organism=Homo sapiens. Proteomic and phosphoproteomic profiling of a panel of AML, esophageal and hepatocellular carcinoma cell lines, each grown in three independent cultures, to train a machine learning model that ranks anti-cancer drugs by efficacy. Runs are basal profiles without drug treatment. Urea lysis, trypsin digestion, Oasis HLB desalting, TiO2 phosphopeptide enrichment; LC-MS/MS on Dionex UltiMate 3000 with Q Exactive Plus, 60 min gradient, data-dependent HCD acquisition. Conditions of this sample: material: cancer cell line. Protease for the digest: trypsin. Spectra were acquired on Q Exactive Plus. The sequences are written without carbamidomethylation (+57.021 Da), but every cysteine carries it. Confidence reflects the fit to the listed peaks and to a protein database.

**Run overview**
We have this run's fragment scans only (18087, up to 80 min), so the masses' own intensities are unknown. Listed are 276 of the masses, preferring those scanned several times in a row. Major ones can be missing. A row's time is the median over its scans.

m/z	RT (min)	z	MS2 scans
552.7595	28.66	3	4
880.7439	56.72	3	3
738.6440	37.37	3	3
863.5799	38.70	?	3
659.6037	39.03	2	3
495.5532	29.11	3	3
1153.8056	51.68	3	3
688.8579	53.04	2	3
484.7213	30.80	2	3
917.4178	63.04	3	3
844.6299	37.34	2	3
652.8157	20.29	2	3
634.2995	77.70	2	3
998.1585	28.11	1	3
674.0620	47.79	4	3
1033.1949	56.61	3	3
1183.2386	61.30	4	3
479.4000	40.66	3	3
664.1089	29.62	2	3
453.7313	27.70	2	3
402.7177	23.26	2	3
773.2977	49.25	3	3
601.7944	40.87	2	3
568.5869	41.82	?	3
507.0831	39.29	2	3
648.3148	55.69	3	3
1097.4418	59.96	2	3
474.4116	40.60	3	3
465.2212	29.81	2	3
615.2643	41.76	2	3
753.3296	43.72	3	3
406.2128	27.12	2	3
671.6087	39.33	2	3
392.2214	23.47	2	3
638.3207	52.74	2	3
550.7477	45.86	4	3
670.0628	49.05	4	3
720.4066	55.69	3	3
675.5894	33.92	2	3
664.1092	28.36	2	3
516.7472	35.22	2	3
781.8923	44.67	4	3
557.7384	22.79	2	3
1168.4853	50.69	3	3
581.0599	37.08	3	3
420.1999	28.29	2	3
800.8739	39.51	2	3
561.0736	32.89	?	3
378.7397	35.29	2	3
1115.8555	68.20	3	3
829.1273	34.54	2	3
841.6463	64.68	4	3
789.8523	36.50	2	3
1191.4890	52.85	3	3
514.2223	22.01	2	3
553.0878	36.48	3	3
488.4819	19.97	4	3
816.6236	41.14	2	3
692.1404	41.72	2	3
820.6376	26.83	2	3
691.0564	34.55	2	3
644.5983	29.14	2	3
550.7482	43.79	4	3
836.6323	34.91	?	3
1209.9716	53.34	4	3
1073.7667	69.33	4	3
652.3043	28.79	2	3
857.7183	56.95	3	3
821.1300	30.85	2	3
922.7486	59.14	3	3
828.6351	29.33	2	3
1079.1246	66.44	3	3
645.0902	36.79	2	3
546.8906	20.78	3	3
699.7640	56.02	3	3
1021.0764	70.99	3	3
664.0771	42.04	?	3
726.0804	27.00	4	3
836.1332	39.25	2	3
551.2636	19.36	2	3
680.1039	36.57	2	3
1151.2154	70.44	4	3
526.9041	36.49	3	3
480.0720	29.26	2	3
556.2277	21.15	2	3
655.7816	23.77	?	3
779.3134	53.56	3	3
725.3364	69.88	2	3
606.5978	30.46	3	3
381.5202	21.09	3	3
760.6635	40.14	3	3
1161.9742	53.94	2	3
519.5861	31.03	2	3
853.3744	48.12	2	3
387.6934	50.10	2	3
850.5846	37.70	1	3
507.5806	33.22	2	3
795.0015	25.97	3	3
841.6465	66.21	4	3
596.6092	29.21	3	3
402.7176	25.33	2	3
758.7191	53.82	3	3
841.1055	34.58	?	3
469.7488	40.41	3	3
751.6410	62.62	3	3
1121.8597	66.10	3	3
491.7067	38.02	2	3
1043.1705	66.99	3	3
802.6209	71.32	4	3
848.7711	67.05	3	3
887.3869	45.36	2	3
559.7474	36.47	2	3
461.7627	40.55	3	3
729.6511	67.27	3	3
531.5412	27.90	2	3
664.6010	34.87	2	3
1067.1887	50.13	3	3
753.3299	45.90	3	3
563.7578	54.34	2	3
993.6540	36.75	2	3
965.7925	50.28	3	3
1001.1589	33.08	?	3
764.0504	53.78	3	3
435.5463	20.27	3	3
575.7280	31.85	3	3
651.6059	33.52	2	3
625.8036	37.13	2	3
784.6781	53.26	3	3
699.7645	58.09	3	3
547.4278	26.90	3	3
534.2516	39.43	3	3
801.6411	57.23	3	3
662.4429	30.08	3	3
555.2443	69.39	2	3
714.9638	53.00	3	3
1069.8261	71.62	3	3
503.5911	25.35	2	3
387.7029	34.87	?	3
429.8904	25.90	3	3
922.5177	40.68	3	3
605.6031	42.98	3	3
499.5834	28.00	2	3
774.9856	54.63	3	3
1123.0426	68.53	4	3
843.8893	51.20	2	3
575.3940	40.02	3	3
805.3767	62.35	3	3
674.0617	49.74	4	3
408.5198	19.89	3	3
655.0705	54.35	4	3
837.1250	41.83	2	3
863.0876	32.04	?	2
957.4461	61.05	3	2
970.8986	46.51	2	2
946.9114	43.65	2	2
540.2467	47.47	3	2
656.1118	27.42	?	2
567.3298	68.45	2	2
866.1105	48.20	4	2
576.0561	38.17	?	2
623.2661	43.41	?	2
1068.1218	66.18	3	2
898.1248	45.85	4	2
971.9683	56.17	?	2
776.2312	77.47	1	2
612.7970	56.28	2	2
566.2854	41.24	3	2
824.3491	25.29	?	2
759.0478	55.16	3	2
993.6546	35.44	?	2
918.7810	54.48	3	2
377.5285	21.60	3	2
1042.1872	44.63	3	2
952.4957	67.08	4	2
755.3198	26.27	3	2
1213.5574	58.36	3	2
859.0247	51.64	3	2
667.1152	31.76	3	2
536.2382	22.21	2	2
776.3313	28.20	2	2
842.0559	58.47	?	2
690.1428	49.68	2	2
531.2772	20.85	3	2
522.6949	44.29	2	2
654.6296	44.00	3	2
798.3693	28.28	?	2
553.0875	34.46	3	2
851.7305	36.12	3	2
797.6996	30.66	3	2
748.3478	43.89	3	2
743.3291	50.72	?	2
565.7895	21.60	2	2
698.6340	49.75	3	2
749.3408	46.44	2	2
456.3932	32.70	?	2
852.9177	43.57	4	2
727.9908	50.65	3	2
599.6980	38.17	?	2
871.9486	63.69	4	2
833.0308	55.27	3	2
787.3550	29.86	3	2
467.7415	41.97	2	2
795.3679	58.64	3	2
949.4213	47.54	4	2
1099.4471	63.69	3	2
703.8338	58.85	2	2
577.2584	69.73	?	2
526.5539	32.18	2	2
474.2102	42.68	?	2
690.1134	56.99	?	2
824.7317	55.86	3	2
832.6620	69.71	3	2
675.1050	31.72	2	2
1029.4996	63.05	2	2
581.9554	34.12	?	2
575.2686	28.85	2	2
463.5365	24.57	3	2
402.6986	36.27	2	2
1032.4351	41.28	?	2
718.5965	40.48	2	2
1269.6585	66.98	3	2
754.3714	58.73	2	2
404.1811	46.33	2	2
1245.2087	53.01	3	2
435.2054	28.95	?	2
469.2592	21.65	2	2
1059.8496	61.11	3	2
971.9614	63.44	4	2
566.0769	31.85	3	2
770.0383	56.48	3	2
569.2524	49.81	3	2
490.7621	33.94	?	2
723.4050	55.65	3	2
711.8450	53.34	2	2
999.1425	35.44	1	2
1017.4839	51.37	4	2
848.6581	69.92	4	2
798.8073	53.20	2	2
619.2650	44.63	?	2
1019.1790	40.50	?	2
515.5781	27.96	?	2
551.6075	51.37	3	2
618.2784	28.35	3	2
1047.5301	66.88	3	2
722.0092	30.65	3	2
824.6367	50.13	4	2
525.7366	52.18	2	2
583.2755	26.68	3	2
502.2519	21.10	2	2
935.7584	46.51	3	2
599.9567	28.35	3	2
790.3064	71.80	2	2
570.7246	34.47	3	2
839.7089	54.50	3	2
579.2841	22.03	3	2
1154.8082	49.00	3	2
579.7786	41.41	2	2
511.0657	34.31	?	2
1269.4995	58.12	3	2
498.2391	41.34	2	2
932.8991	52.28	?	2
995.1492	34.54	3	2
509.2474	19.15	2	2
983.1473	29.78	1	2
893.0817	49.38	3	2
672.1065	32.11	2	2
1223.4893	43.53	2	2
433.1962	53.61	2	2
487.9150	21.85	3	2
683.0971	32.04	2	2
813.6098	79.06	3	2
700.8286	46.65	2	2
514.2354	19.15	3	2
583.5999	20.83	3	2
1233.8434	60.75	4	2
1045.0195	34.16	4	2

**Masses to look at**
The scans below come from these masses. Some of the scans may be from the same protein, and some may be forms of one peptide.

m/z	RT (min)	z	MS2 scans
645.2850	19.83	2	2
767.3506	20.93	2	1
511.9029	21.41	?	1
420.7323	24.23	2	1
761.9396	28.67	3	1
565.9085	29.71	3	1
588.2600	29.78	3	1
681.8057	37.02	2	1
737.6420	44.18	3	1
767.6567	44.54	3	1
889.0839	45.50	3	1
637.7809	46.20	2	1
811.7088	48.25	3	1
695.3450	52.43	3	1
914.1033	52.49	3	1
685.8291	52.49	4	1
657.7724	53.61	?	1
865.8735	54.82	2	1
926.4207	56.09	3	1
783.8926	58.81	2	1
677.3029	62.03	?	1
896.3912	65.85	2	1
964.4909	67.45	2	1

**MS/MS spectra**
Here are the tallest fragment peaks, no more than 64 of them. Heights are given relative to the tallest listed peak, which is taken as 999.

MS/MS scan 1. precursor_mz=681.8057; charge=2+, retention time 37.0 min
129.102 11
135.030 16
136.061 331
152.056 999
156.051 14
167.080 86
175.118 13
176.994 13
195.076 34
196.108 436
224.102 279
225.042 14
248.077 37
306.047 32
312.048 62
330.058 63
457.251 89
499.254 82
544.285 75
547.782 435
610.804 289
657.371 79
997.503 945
Sequence: TS(ph)PPGGELSPGAGR
Confidence: 75%
Lower-ranked matches: T(ph)SPPGGELSPGAGR [15%]
Source protein: Forkhead box protein C2 (FOXC2, Q99958)
What each peak is (best match): y1 (175.12) | y5 (457.25) | y6 (544.29) | y7 (657.37) | y11 (997.50) | y11 2+ (499.25) | y12 2+ (547.78)

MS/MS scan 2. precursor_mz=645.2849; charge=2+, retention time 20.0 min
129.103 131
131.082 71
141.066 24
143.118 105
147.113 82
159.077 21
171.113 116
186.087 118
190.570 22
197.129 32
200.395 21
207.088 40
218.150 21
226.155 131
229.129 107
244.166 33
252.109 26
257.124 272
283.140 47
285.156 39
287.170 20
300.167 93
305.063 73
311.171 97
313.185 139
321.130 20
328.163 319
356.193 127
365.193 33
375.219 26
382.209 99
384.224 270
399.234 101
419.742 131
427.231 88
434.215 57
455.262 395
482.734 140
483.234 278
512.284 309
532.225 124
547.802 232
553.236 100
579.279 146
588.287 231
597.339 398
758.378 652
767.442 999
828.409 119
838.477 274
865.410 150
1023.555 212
Sequence: none found

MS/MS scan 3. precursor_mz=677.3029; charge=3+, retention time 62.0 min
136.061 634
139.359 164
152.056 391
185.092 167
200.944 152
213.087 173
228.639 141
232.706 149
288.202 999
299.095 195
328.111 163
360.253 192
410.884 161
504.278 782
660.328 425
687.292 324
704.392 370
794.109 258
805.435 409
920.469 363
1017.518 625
Sequence: GS(ph)GDTSSLIDPDTSLSELR
Confidence: 50%
Lower-ranked matches: GSGDTSS(ph)LIDPDTSLSELR [15%]; GSGDTS(ph)SLIDPDTSLSELR [15%]; GSGDT(ph)SSLIDPDTSLSELR [10%]
Source protein: Leucine-rich repeat flightless-interacting protein 2 (LRRFIP2, Q9Y608)
What each peak is (best match): y2 (288.20) | y4 (504.28) | y6 (704.39) | y7 (805.44) | y8 (920.47) | y9 (1017.52) | b4-H3PO4 (299.10) | b8-H3PO4 (687.29) | internal DP-CO (185.09) | internal DP (213.09) | internal DPD (328.11)

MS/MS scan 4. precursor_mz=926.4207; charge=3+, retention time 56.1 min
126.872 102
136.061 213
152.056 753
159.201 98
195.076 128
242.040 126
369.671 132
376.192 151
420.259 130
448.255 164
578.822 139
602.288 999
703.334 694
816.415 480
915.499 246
Sequence: AS(ph)PPIETDLQNQACQEVLTPENSR
Confidence: 85%
Source protein: RNA-binding protein 20 (RBM20, Q5T481)
What each peak is: y3 (376.19) | y5 (602.29) | y6 (703.33) | y7 (816.42) | y8 (915.50) | b5-H3PO4 (448.26)

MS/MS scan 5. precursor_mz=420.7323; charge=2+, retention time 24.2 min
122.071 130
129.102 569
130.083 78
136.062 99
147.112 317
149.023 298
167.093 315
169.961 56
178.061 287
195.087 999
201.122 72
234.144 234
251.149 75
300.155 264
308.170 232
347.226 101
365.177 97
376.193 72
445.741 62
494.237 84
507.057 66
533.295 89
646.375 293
Sequence: HGIGLESK
Confidence: 55%
Source protein: Junctophilin-3 (JPH3, Q8WXH2), if the peptide is right
What each peak is: y1 (147.11) | y2 (234.14) | y5 (533.30) | y6 (646.38) | b2 (195.09) | b3 (308.17) | y1-H2O (129.10) | a2 (167.09) | internal GLE (300.16)

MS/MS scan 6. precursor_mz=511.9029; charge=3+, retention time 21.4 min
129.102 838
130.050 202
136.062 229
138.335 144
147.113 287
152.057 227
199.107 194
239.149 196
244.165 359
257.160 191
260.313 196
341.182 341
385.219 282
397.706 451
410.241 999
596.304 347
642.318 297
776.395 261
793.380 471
Sequence: KQQQEPTGEPS(ph)PK
Confidence: 99%
Source protein: High mobility group protein HMGI-C (HMGA2, P52926)
What each peak is: y1 (147.11) | y2 (244.17) | b2 (257.16) | b3 (385.22) | b5 (642.32) | y1-H2O (129.10) | y4-H3PO4 (410.24) | y6-H3PO4 (596.30) | y8-H3PO4 2+ (397.71) | b2-H2O (239.15) | internal PT (199.11)

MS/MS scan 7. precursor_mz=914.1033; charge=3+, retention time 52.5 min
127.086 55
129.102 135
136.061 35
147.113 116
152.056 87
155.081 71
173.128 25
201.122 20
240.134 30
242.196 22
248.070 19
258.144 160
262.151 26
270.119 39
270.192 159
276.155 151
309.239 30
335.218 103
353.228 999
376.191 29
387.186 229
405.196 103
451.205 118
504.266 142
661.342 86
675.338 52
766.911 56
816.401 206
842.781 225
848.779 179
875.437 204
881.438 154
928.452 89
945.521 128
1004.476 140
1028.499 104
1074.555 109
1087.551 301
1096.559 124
Sequence: RIT(ph)PLSLQTQGS(ph)SHETLNIVEEK
Confidence: 30%
Lower-ranked matches: RIT(ph)PLSLQTQGSS(ph)HETLNIVEEK [30%]; RIT(ph)PLS(ph)LQTQGSSHETLNIVEEK [15%]; RIT(ph)PLSLQT(ph)QGSSHETLNIVEEK [15%]
Source protein: Band 4.1-like protein 2 (EPB41L2, O43491)
What each peak is (best match): y1 (147.11) | y2 (276.16) | y3 (405.20) | y4 (504.27) | y8 (945.52) | y9 (1074.56) | b2 (270.19) | b3 (451.21) | b5 (661.34) | y1-H2O (129.10) | y2-H2O (258.14) | y3-H2O (387.19) | y20-H3PO4 2+ (1096.56) | b2-NH3 2+ (127.09) | b3-H3PO4 (353.23) | a2 (242.20) | prec-H3PO4 3+ (881.44) | internal LS-CO (173.13) | internal LS (201.12)

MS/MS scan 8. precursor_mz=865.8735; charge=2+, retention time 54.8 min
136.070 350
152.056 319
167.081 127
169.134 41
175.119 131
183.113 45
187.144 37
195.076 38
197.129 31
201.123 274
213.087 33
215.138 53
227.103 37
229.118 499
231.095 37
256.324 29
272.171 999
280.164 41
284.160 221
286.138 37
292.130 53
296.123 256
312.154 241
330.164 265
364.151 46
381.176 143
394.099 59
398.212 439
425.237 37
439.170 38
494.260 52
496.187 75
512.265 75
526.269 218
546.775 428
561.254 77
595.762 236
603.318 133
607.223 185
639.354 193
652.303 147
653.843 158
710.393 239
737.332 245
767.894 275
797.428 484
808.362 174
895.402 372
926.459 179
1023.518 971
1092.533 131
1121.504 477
Sequence: VETLS(ph)PESALQGS(ph)PR
Confidence: 99%
Source protein: Forkhead box protein C2 (FOXC2, Q99958)
What each peak is: y1 (175.12) | y2 (272.17) | y3 (439.17) | y4 (496.19) | y6 (737.33) | y7 (808.36) | y8 (895.40) | y10 (1121.50) | y10 2+ (561.25) | b2 (229.12) | b3 (330.16) | y4-H3PO4 (398.21) | y5-H3PO4 (526.27) | y5-NH3 (607.22) | y6-H3PO4 (639.35) | y7-H3PO4 (710.39) | y8-H3PO4 (797.43) | y9-H3PO4 (926.46) | y10-H3PO4 (1023.52) | y11-H3PO4 2+ (595.76) | y12-H3PO4 2+ (652.30) | b3-H2O (312.15) | b4-H2O (425.24) | b5-H3PO4 (512.27) | a2 (201.12) | internal TL-CO (187.14) | internal TL-H2O (197.13) | internal ET-H2O (213.09) | internal TL (215.14) | internal PE (227.10) | internal ET (231.10) | internal S(ph)PE (394.10)

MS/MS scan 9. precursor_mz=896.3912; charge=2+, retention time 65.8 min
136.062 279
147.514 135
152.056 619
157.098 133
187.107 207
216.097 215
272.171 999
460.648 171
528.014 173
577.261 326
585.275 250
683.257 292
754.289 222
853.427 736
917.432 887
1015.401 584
Sequence: DVTNFTVGGFAPM(ox)S(ph)PR
Confidence: 90%
Source protein: Transcription elongation factor SPT5 (SUPT5H, O00267)
What each peak is: y2 (272.17) | y5 (683.26) | y6 (754.29) | y9 (1015.40) | b5 (577.26) | y5-H3PO4 (585.28) | y9-H3PO4 (917.43) | a2 (187.11) | internal VG (157.10) | internal TN (216.10)

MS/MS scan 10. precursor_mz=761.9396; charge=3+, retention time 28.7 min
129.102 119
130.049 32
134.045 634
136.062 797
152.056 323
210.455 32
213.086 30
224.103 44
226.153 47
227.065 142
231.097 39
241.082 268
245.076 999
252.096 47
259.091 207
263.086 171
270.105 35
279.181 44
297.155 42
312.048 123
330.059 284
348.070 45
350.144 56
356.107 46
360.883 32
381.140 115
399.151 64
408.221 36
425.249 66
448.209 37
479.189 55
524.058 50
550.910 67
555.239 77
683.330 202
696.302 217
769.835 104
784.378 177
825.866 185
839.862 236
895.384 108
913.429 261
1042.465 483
Sequence: KPAQEETEETS(ph)SQES(ph)AEED
Confidence: 25%
Lower-ranked matches: KPAQEETEETSS(ph)QES(ph)AEED [20%]; KPAQEETEETS(ph)S(ph)QESAEED [15%]; KPAQEETEET(ph)SSQES(ph)AEED [10%]
Source protein: High mobility group protein HMGI-C (HMGA2, P52926), if the peptide is right
What each peak is (best match): y1 (134.05) | y2 (263.09) | b2 (226.15) | b4 (425.25) | b6 (683.33) | b7 (784.38) | b8 (913.43) | b9 (1042.47) | y2-H2O (245.08) | b3-H2O (279.18) | b4-NH3 (408.22) | b8-H2O 2+ (448.21) | internal ET-H2O (213.09) | internal ET (231.10) | internal EE-H2O (241.08) | internal EE (259.09) | internal PAQ (297.16) | internal PAQEE (555.24)

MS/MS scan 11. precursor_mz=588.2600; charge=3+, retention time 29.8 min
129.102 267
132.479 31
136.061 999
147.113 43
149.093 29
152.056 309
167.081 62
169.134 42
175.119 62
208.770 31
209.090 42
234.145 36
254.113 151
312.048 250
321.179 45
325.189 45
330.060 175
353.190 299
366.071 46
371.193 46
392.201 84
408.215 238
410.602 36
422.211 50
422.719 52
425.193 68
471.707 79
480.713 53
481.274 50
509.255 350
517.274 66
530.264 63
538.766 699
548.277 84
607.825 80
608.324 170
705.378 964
Sequence: S(ph)PSVS(ph)PSKQPVSTSSK
Confidence: 80%
Lower-ranked matches: S(ph)PSVSPS(ph)KQPVSTSSK [10%]
Source protein: Syndetin (VPS50, Q96JG6)
What each peak is (best match): y1 (147.11) | y2 (234.15) | y3 (321.18) | y5 (509.26) | y6 (608.32) | y7 (705.38) | y7 2+ (353.19) | y9 2+ (481.27) | y1-H2O (129.10) | y8-H2O 2+ (408.22) | y12-H3PO4 2+ (607.83) | b2-H3PO4 (167.08) | b3-H3PO4 (254.11) | b9-H3PO4 2+ (480.71) | internal QPV (325.19)

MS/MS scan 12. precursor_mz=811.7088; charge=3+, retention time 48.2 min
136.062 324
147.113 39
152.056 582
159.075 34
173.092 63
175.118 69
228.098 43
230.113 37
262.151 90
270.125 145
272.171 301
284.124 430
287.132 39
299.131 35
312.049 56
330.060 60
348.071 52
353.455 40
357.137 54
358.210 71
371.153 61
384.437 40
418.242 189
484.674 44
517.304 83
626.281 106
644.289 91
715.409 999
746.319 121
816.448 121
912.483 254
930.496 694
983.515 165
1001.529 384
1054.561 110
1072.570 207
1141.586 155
Sequence: AESSSSISSSASLS(ph)AANTPTVGVSR
Confidence: 25%
Lower-ranked matches: AESSSSISSSAS(ph)LSAANTPTVGVSR [15%]; AESSSS(ph)ISSSASLSAANTPTVGVSR [10%]; AESS(ph)SSISSSASLSAANTPTVGVSR [5%]
Source protein: F-BAR domain only protein 2 (FCHO2, Q0JRZ9), if the peptide is right
What each peak is (best match): y1 (175.12) | y2 (262.15) | y4 (418.24) | y5 (517.30) | y7 (715.41) | y7 2+ (358.21) | y8 (816.45) | y9 (930.50) | y10 (1001.53) | y11 (1072.57) | y9-H2O (912.48) | y10-H2O (983.52) | y11-H2O (1054.56) | y12-H3PO4 (1141.59) | b4-H2O (357.14) | b7-H2O (644.29) | a2 (173.09) | internal SA (159.08) | internal ANT (287.13)

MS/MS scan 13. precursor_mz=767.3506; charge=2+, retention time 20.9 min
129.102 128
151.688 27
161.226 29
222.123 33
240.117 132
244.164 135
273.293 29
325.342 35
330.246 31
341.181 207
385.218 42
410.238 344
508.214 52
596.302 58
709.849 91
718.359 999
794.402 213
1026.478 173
Sequence: KQQQEPTGEPS(ph)PK
Confidence: 90%
Source protein: High mobility group protein HMGI-C (HMGA2, P52926)
What each peak is: y2 (244.16) | y4 (508.21) | b3 (385.22) | b9 (1026.48) | y1-H2O (129.10) | y4-H3PO4 (410.24) | y6-H3PO4 (596.30) | y8-H3PO4 (794.40) | prec-H3PO4 2+ (718.36)

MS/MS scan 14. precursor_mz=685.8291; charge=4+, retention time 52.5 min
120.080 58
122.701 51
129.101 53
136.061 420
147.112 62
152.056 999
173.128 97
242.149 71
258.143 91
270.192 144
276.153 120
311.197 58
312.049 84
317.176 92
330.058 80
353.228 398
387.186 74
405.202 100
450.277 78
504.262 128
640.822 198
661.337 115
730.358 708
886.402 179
Sequence: RIT(ph)PLSLQTQGSSHET(ph)LNIVEEK
Confidence: 25%
Lower-ranked matches: RIT(ph)PLSLQTQGSS(ph)HETLNIVEEK [25%]; RIT(ph)PLS(ph)LQTQGSSHETLNIVEEK [25%]; RIT(ph)PLSLQTQGS(ph)SHETLNIVEEK [10%]
Source protein: Band 4.1-like protein 2 (EPB41L2, O43491)
What each peak is (best match): y1 (147.11) | y2 (276.15) | y3 (405.20) | y4 (504.26) | b2 (270.19) | b5 (661.34) | y1-H2O (129.10) | y2-H2O (258.14) | y3-H2O (387.19) | y11-H3PO4 2+ (640.82) | b3-H3PO4 (353.23) | b4-H3PO4 (450.28) | b6-H2O (730.36) | internal LQ (242.15)

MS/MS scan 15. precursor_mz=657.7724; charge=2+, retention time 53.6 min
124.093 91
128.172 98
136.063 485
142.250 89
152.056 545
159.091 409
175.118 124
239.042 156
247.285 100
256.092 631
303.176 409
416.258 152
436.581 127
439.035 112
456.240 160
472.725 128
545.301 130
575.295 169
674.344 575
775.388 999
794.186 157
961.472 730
Sequence: S(ph)ADWTEELGAR
Confidence: 99%
Source protein: Formin-2 (FMN2, Q9NZ56)
What each peak is: y1 (175.12) | y3 (303.18) | y4 (416.26) | y5 (545.30) | y6 (674.34) | y7 (775.39) | y8 (961.47) | b2 (239.04) | y8-NH3 2+ (472.73) | b3-H3PO4 (256.09) | immonium W (159.09)

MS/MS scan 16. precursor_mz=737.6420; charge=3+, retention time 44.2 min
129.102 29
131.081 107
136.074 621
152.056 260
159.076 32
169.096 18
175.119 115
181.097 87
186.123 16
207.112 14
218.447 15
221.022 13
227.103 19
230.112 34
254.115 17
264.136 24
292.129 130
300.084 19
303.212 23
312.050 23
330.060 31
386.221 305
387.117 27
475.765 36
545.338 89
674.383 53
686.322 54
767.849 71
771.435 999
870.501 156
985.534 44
Sequence: SAYQEYDS(ph)DSDVPEELKR
Confidence: 75%
Lower-ranked matches: SAYQEYDSDS(ph)DVPEELKR [25%]
Source protein: Syndetin (VPS50, Q96JG6)
What each peak is (best match): y1 (175.12) | y2 (303.21) | y4 (545.34) | y5 (674.38) | y6 (771.44) | y6 2+ (386.22) | y7 (870.50) | y8 (985.53) | b2 (159.08) | y12-H3PO4 2+ (686.32) | y13-H3PO4 2+ (767.85) | a2 (131.08) | internal PE (227.10) | internal YQ-CO (264.14) | internal YQ (292.13) | immonium Y (136.07)

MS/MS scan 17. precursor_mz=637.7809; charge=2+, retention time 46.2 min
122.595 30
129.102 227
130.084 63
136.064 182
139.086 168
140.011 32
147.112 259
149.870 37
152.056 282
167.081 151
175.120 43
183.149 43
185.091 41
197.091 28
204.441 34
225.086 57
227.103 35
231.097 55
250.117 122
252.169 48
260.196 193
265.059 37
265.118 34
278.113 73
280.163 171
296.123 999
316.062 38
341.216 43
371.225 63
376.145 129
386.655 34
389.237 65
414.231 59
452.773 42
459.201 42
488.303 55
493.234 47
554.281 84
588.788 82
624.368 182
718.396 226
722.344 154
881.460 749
Sequence: S(ph)PEYTEVELK
Confidence: 99%
Source protein: RNA-binding protein 20 (RBM20, Q5T481)
What each peak is: y1 (147.11) | y2 (260.20) | y3 (389.24) | y4 (488.30) | y6 (718.40) | y7 (881.46) | y9 2+ (554.28) | b2 (265.06) | y1-H2O (129.10) | y1-NH3 (130.08) | y3-H2O (371.23) | b2-H3PO4 (167.08) | b3-H3PO4 (296.12) | a1 (140.01) | prec-H3PO4 2+ (588.79) | internal PE (227.10) | internal TE (231.10) | internal YT (265.12)

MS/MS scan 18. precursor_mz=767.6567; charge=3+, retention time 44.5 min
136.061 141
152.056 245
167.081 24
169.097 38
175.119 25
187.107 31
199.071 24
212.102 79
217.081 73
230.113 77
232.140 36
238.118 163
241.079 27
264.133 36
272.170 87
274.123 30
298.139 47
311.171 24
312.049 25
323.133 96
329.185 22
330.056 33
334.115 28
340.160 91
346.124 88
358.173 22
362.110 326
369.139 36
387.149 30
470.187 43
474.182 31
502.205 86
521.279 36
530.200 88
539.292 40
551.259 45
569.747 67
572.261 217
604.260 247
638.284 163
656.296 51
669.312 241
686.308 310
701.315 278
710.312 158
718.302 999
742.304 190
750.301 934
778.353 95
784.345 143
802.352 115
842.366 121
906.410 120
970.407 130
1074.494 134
Sequence: VSEEQTQPPS(ph)PAGAGM(ox)STAM(ox)GR
Confidence: 90%
Source protein: Gamma-interferon-inducible protein 16 (IFI16, Q16666)
What each peak is: y1 (175.12) | y2 (232.14) | y5 (551.26) | y6 (638.28) | y10 (970.41) | y12 2+ (569.75) | y15 2+ (750.30) | b2 (187.11) | b7 (802.35) | y8-CH4SO (778.35) | y10-CH4SO (906.41) | y12-CH4SO (1074.49) | y13-H3PO4 2+ (604.26) | y15-H3PO4 2+ (701.32) | y15-CH4SO 2+ (718.30) | b2-H2O (169.10) | b3-H2O (298.14) | b6-H2O (656.30) | b7-H2O (784.35) | internal QTQ-H2O (340.16) | internal SEE (346.12) | internal QTQ (358.17) | internal PPS(ph) (362.11) | internal EEQ-H2O (369.14) | internal EEQ (387.15) | internal SEEQ (474.18) | internal PPS(ph)PA (530.20)

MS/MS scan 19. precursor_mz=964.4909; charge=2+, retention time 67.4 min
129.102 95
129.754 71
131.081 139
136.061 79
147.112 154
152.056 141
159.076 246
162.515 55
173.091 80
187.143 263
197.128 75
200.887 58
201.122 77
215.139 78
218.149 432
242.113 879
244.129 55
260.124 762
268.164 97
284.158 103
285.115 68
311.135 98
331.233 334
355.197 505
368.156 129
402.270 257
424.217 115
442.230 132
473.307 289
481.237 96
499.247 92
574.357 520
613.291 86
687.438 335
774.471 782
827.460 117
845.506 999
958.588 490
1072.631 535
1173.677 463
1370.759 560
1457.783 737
Sequence: SATLSGS(ph)ATNLASLTAALAK
Confidence: 95%
Lower-ranked matches: SATLS(ph)GSATNLASLTAALAK [5%]
Source protein: Kinesin-like protein KIF13B (KIF13B, Q9NQT8)
What each peak is (best match): y1 (147.11) | y2 (218.15) | y3 (331.23) | y4 (402.27) | y5 (473.31) | y6 (574.36) | y7 (687.44) | y8 (774.47) | y9 (845.51) | y10 (958.59) | y11 (1072.63) | y12 (1173.68) | b2 (159.08) | b3 (260.12) | y1-H2O (129.10) | y2-NH3 (201.12) | y15-H3PO4 (1370.76) | y16-H3PO4 (1457.78) | b3-H2O (242.11) | b4-H2O (355.20) | b5-H2O (442.23) | b6-H2O (499.25) | a2 (131.08) | internal AT (173.09) | internal TL-CO (187.14) | internal TL-H2O (197.13) | internal TL (215.14) | internal TAA (244.13)

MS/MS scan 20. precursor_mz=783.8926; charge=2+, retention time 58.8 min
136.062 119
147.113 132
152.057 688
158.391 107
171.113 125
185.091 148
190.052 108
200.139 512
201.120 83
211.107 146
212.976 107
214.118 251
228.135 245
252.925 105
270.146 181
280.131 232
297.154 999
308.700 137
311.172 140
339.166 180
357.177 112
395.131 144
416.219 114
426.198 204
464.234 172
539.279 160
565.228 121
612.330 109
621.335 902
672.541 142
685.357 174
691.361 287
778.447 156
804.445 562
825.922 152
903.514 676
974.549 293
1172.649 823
Sequence: NLS(ph)PTAVINITSEK
Confidence: 99%
Source protein: Amyloid beta precursor protein binding family B member 2 (APBB2, Q92870)
What each peak is: y1 (147.11) | y4 (464.23) | y6 (691.36) | y7 (804.45) | y8 (903.51) | y9 (974.55) | y11 (1172.65) | b2 (228.14) | b3 (395.13) | y12-H3PO4 2+ (621.34) | b2-NH3 (211.11) | b3-H3PO4 (297.15) | b8-H3PO4 (778.45) | a2 (200.14) | internal AV (171.11) | internal PTA (270.15)

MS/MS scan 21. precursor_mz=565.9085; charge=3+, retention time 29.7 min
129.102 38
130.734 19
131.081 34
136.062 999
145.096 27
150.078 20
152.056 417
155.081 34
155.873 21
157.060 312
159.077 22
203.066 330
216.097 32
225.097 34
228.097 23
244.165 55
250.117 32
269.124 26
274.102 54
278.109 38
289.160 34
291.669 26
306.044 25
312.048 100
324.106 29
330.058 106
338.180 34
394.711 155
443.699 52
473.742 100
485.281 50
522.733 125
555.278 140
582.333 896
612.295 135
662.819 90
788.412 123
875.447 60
Sequence: SDATNYASHS(ph)PPVNR
Confidence: 99%
Source protein: AMSH-like protease (STAMBPL1, Q96FJ0)
What each peak is: y2 (289.16) | y4 (485.28) | y5 (582.33) | y5 2+ (291.67) | y7 2+ (443.70) | y9 2+ (522.73) | b2 (203.07) | b3 (274.10) | y7-H3PO4 (788.41) | y7-H3PO4 2+ (394.71) | y8-H3PO4 (875.45) | y9-H3PO4 2+ (473.74) | y10-H3PO4 2+ (555.28) | y11-H3PO4 2+ (612.30) | y12-H3PO4 2+ (662.82) | internal AS-CO (131.08) | internal AS (159.08) | internal TN (216.10) | internal SH (225.10)

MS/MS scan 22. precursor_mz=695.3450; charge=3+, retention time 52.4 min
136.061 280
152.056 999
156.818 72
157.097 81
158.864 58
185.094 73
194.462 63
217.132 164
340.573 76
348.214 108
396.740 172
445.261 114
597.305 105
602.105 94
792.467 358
Sequence: PFS(ph)PPVTSNTSPPPAAPLAR
Confidence: 25%
Lower-ranked matches: PFSPPVTSNTS(ph)PPPAAPLAR [25%]; PFSPPVTS(ph)NTSPPPAAPLAR [5%]
Source protein: F-BAR domain only protein 2 (FCHO2, Q0JRZ9), if the peptide is right
What each peak is (best match): y7 2+ (348.21) | y8 (792.47) | y8 2+ (396.74) | y9 2+ (445.26) | a2 (217.13)

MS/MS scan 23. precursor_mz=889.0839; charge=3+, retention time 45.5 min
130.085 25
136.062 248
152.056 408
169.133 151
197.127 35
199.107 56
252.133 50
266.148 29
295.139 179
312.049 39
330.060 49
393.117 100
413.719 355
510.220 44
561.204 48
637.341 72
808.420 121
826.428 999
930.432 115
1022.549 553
Sequence: TPTPSTPGDTQPNT(ph)PAPVPPAEDGIK
Confidence: 30%
Lower-ranked matches: TPT(ph)PSTPGDTQPNTPAPVPPAEDGIK [10%]; TPTPST(ph)PGDTQPNTPAPVPPAEDGIK [5%]
Source protein: Chromodomain-helicase-DNA-binding protein 4 (CHD4, Q14839), if the peptide is right
What each peak is (best match): y8 (826.43) | y8 2+ (413.72) | y10 (1022.55) | b2 (199.11) | y1-NH3 (130.09) | y8-H2O (808.42) | y13-H3PO4 2+ (637.34) | internal PV-CO (169.13) | internal PV (197.13) | internal PAP (266.15) | internal PNT(ph) (393.12) | internal PPAED (510.22) | internal PNT(ph)PA (561.20)

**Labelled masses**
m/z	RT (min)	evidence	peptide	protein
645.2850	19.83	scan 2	not assigned	-
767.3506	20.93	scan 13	KQQQEPTGEPS(ph)PK	HMGA2
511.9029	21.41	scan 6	KQQQEPTGEPS(ph)PK	HMGA2
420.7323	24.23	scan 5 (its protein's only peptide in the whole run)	HGIGLESK (uncertain)	JPH3, if the peptide is right (rests on one peptide)
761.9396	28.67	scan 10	KPAQEETEETS(ph)SQES(ph)AEED (only a guess)	HMGA2, if the peptide is right
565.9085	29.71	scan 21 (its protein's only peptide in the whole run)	SDATNYASHS(ph)PPVNR	STAMBPL1 (rests on one peptide)
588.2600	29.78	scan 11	S(ph)PSVS(ph)PSKQPVSTSSK (site uncertain)	VPS50
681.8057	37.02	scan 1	TS(ph)PPGGELSPGAGR (site uncertain)	FOXC2
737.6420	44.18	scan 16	SAYQEYDS(ph)DSDVPEELKR (site uncertain)	VPS50
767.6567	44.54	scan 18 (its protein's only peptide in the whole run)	VSEEQTQPPS(ph)PAGAGM(ox)STAM(ox)GR	IFI16 (rests on one peptide)
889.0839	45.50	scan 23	TPTPSTPGDTQPNT(ph)PAPVPPAEDGIK (only a guess)	CHD4, if the peptide is right
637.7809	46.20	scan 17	S(ph)PEYTEVELK	RBM20
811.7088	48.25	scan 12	AESSSSISSSASLS(ph)AANTPTVGVSR (only a guess)	FCHO2, if the peptide is right
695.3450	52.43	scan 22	PFS(ph)PPVTSNTSPPPAAPLAR (only a guess)	FCHO2, if the peptide is right
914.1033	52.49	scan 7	RIT(ph)PLSLQTQGS(ph)SHETLNIVEEK (site uncertain)	EPB41L2
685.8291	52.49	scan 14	RIT(ph)PLSLQTQGSSHET(ph)LNIVEEK (site uncertain)	EPB41L2
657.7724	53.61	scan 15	S(ph)ADWTEELGAR	FMN2
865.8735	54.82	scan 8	VETLS(ph)PESALQGS(ph)PR	FOXC2
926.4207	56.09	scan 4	AS(ph)PPIETDLQNQACQEVLTPENSR	RBM20
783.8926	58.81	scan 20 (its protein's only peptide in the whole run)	NLS(ph)PTAVINITSEK	APBB2 (rests on one peptide)
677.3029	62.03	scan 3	GS(ph)GDTSSLIDPDTSLSELR (site uncertain)	LRRFIP2
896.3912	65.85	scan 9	DVTNFTVGGFAPM(ox)S(ph)PR	SUPT5H
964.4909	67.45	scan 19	SATLSGS(ph)ATNLASLTAALAK (site uncertain)	KIF13B

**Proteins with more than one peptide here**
- Scans 1 and 8: 2 peptides of Forkhead box protein C2 (FOXC2, Q99958). These scans cover residues 228-242 and 280-293 of its 501 residues.
- Scans 4 and 17: 2 peptides of RNA-binding protein 20 (RBM20, Q5T481). These scans cover residues 1086-1109 and 1120-1129 of its 1227 residues.
- Scans 11 and 16: 2 peptides of Syndetin (VPS50, Q96JG6). These scans cover residues 494-509 and 552-569 of its 964 residues.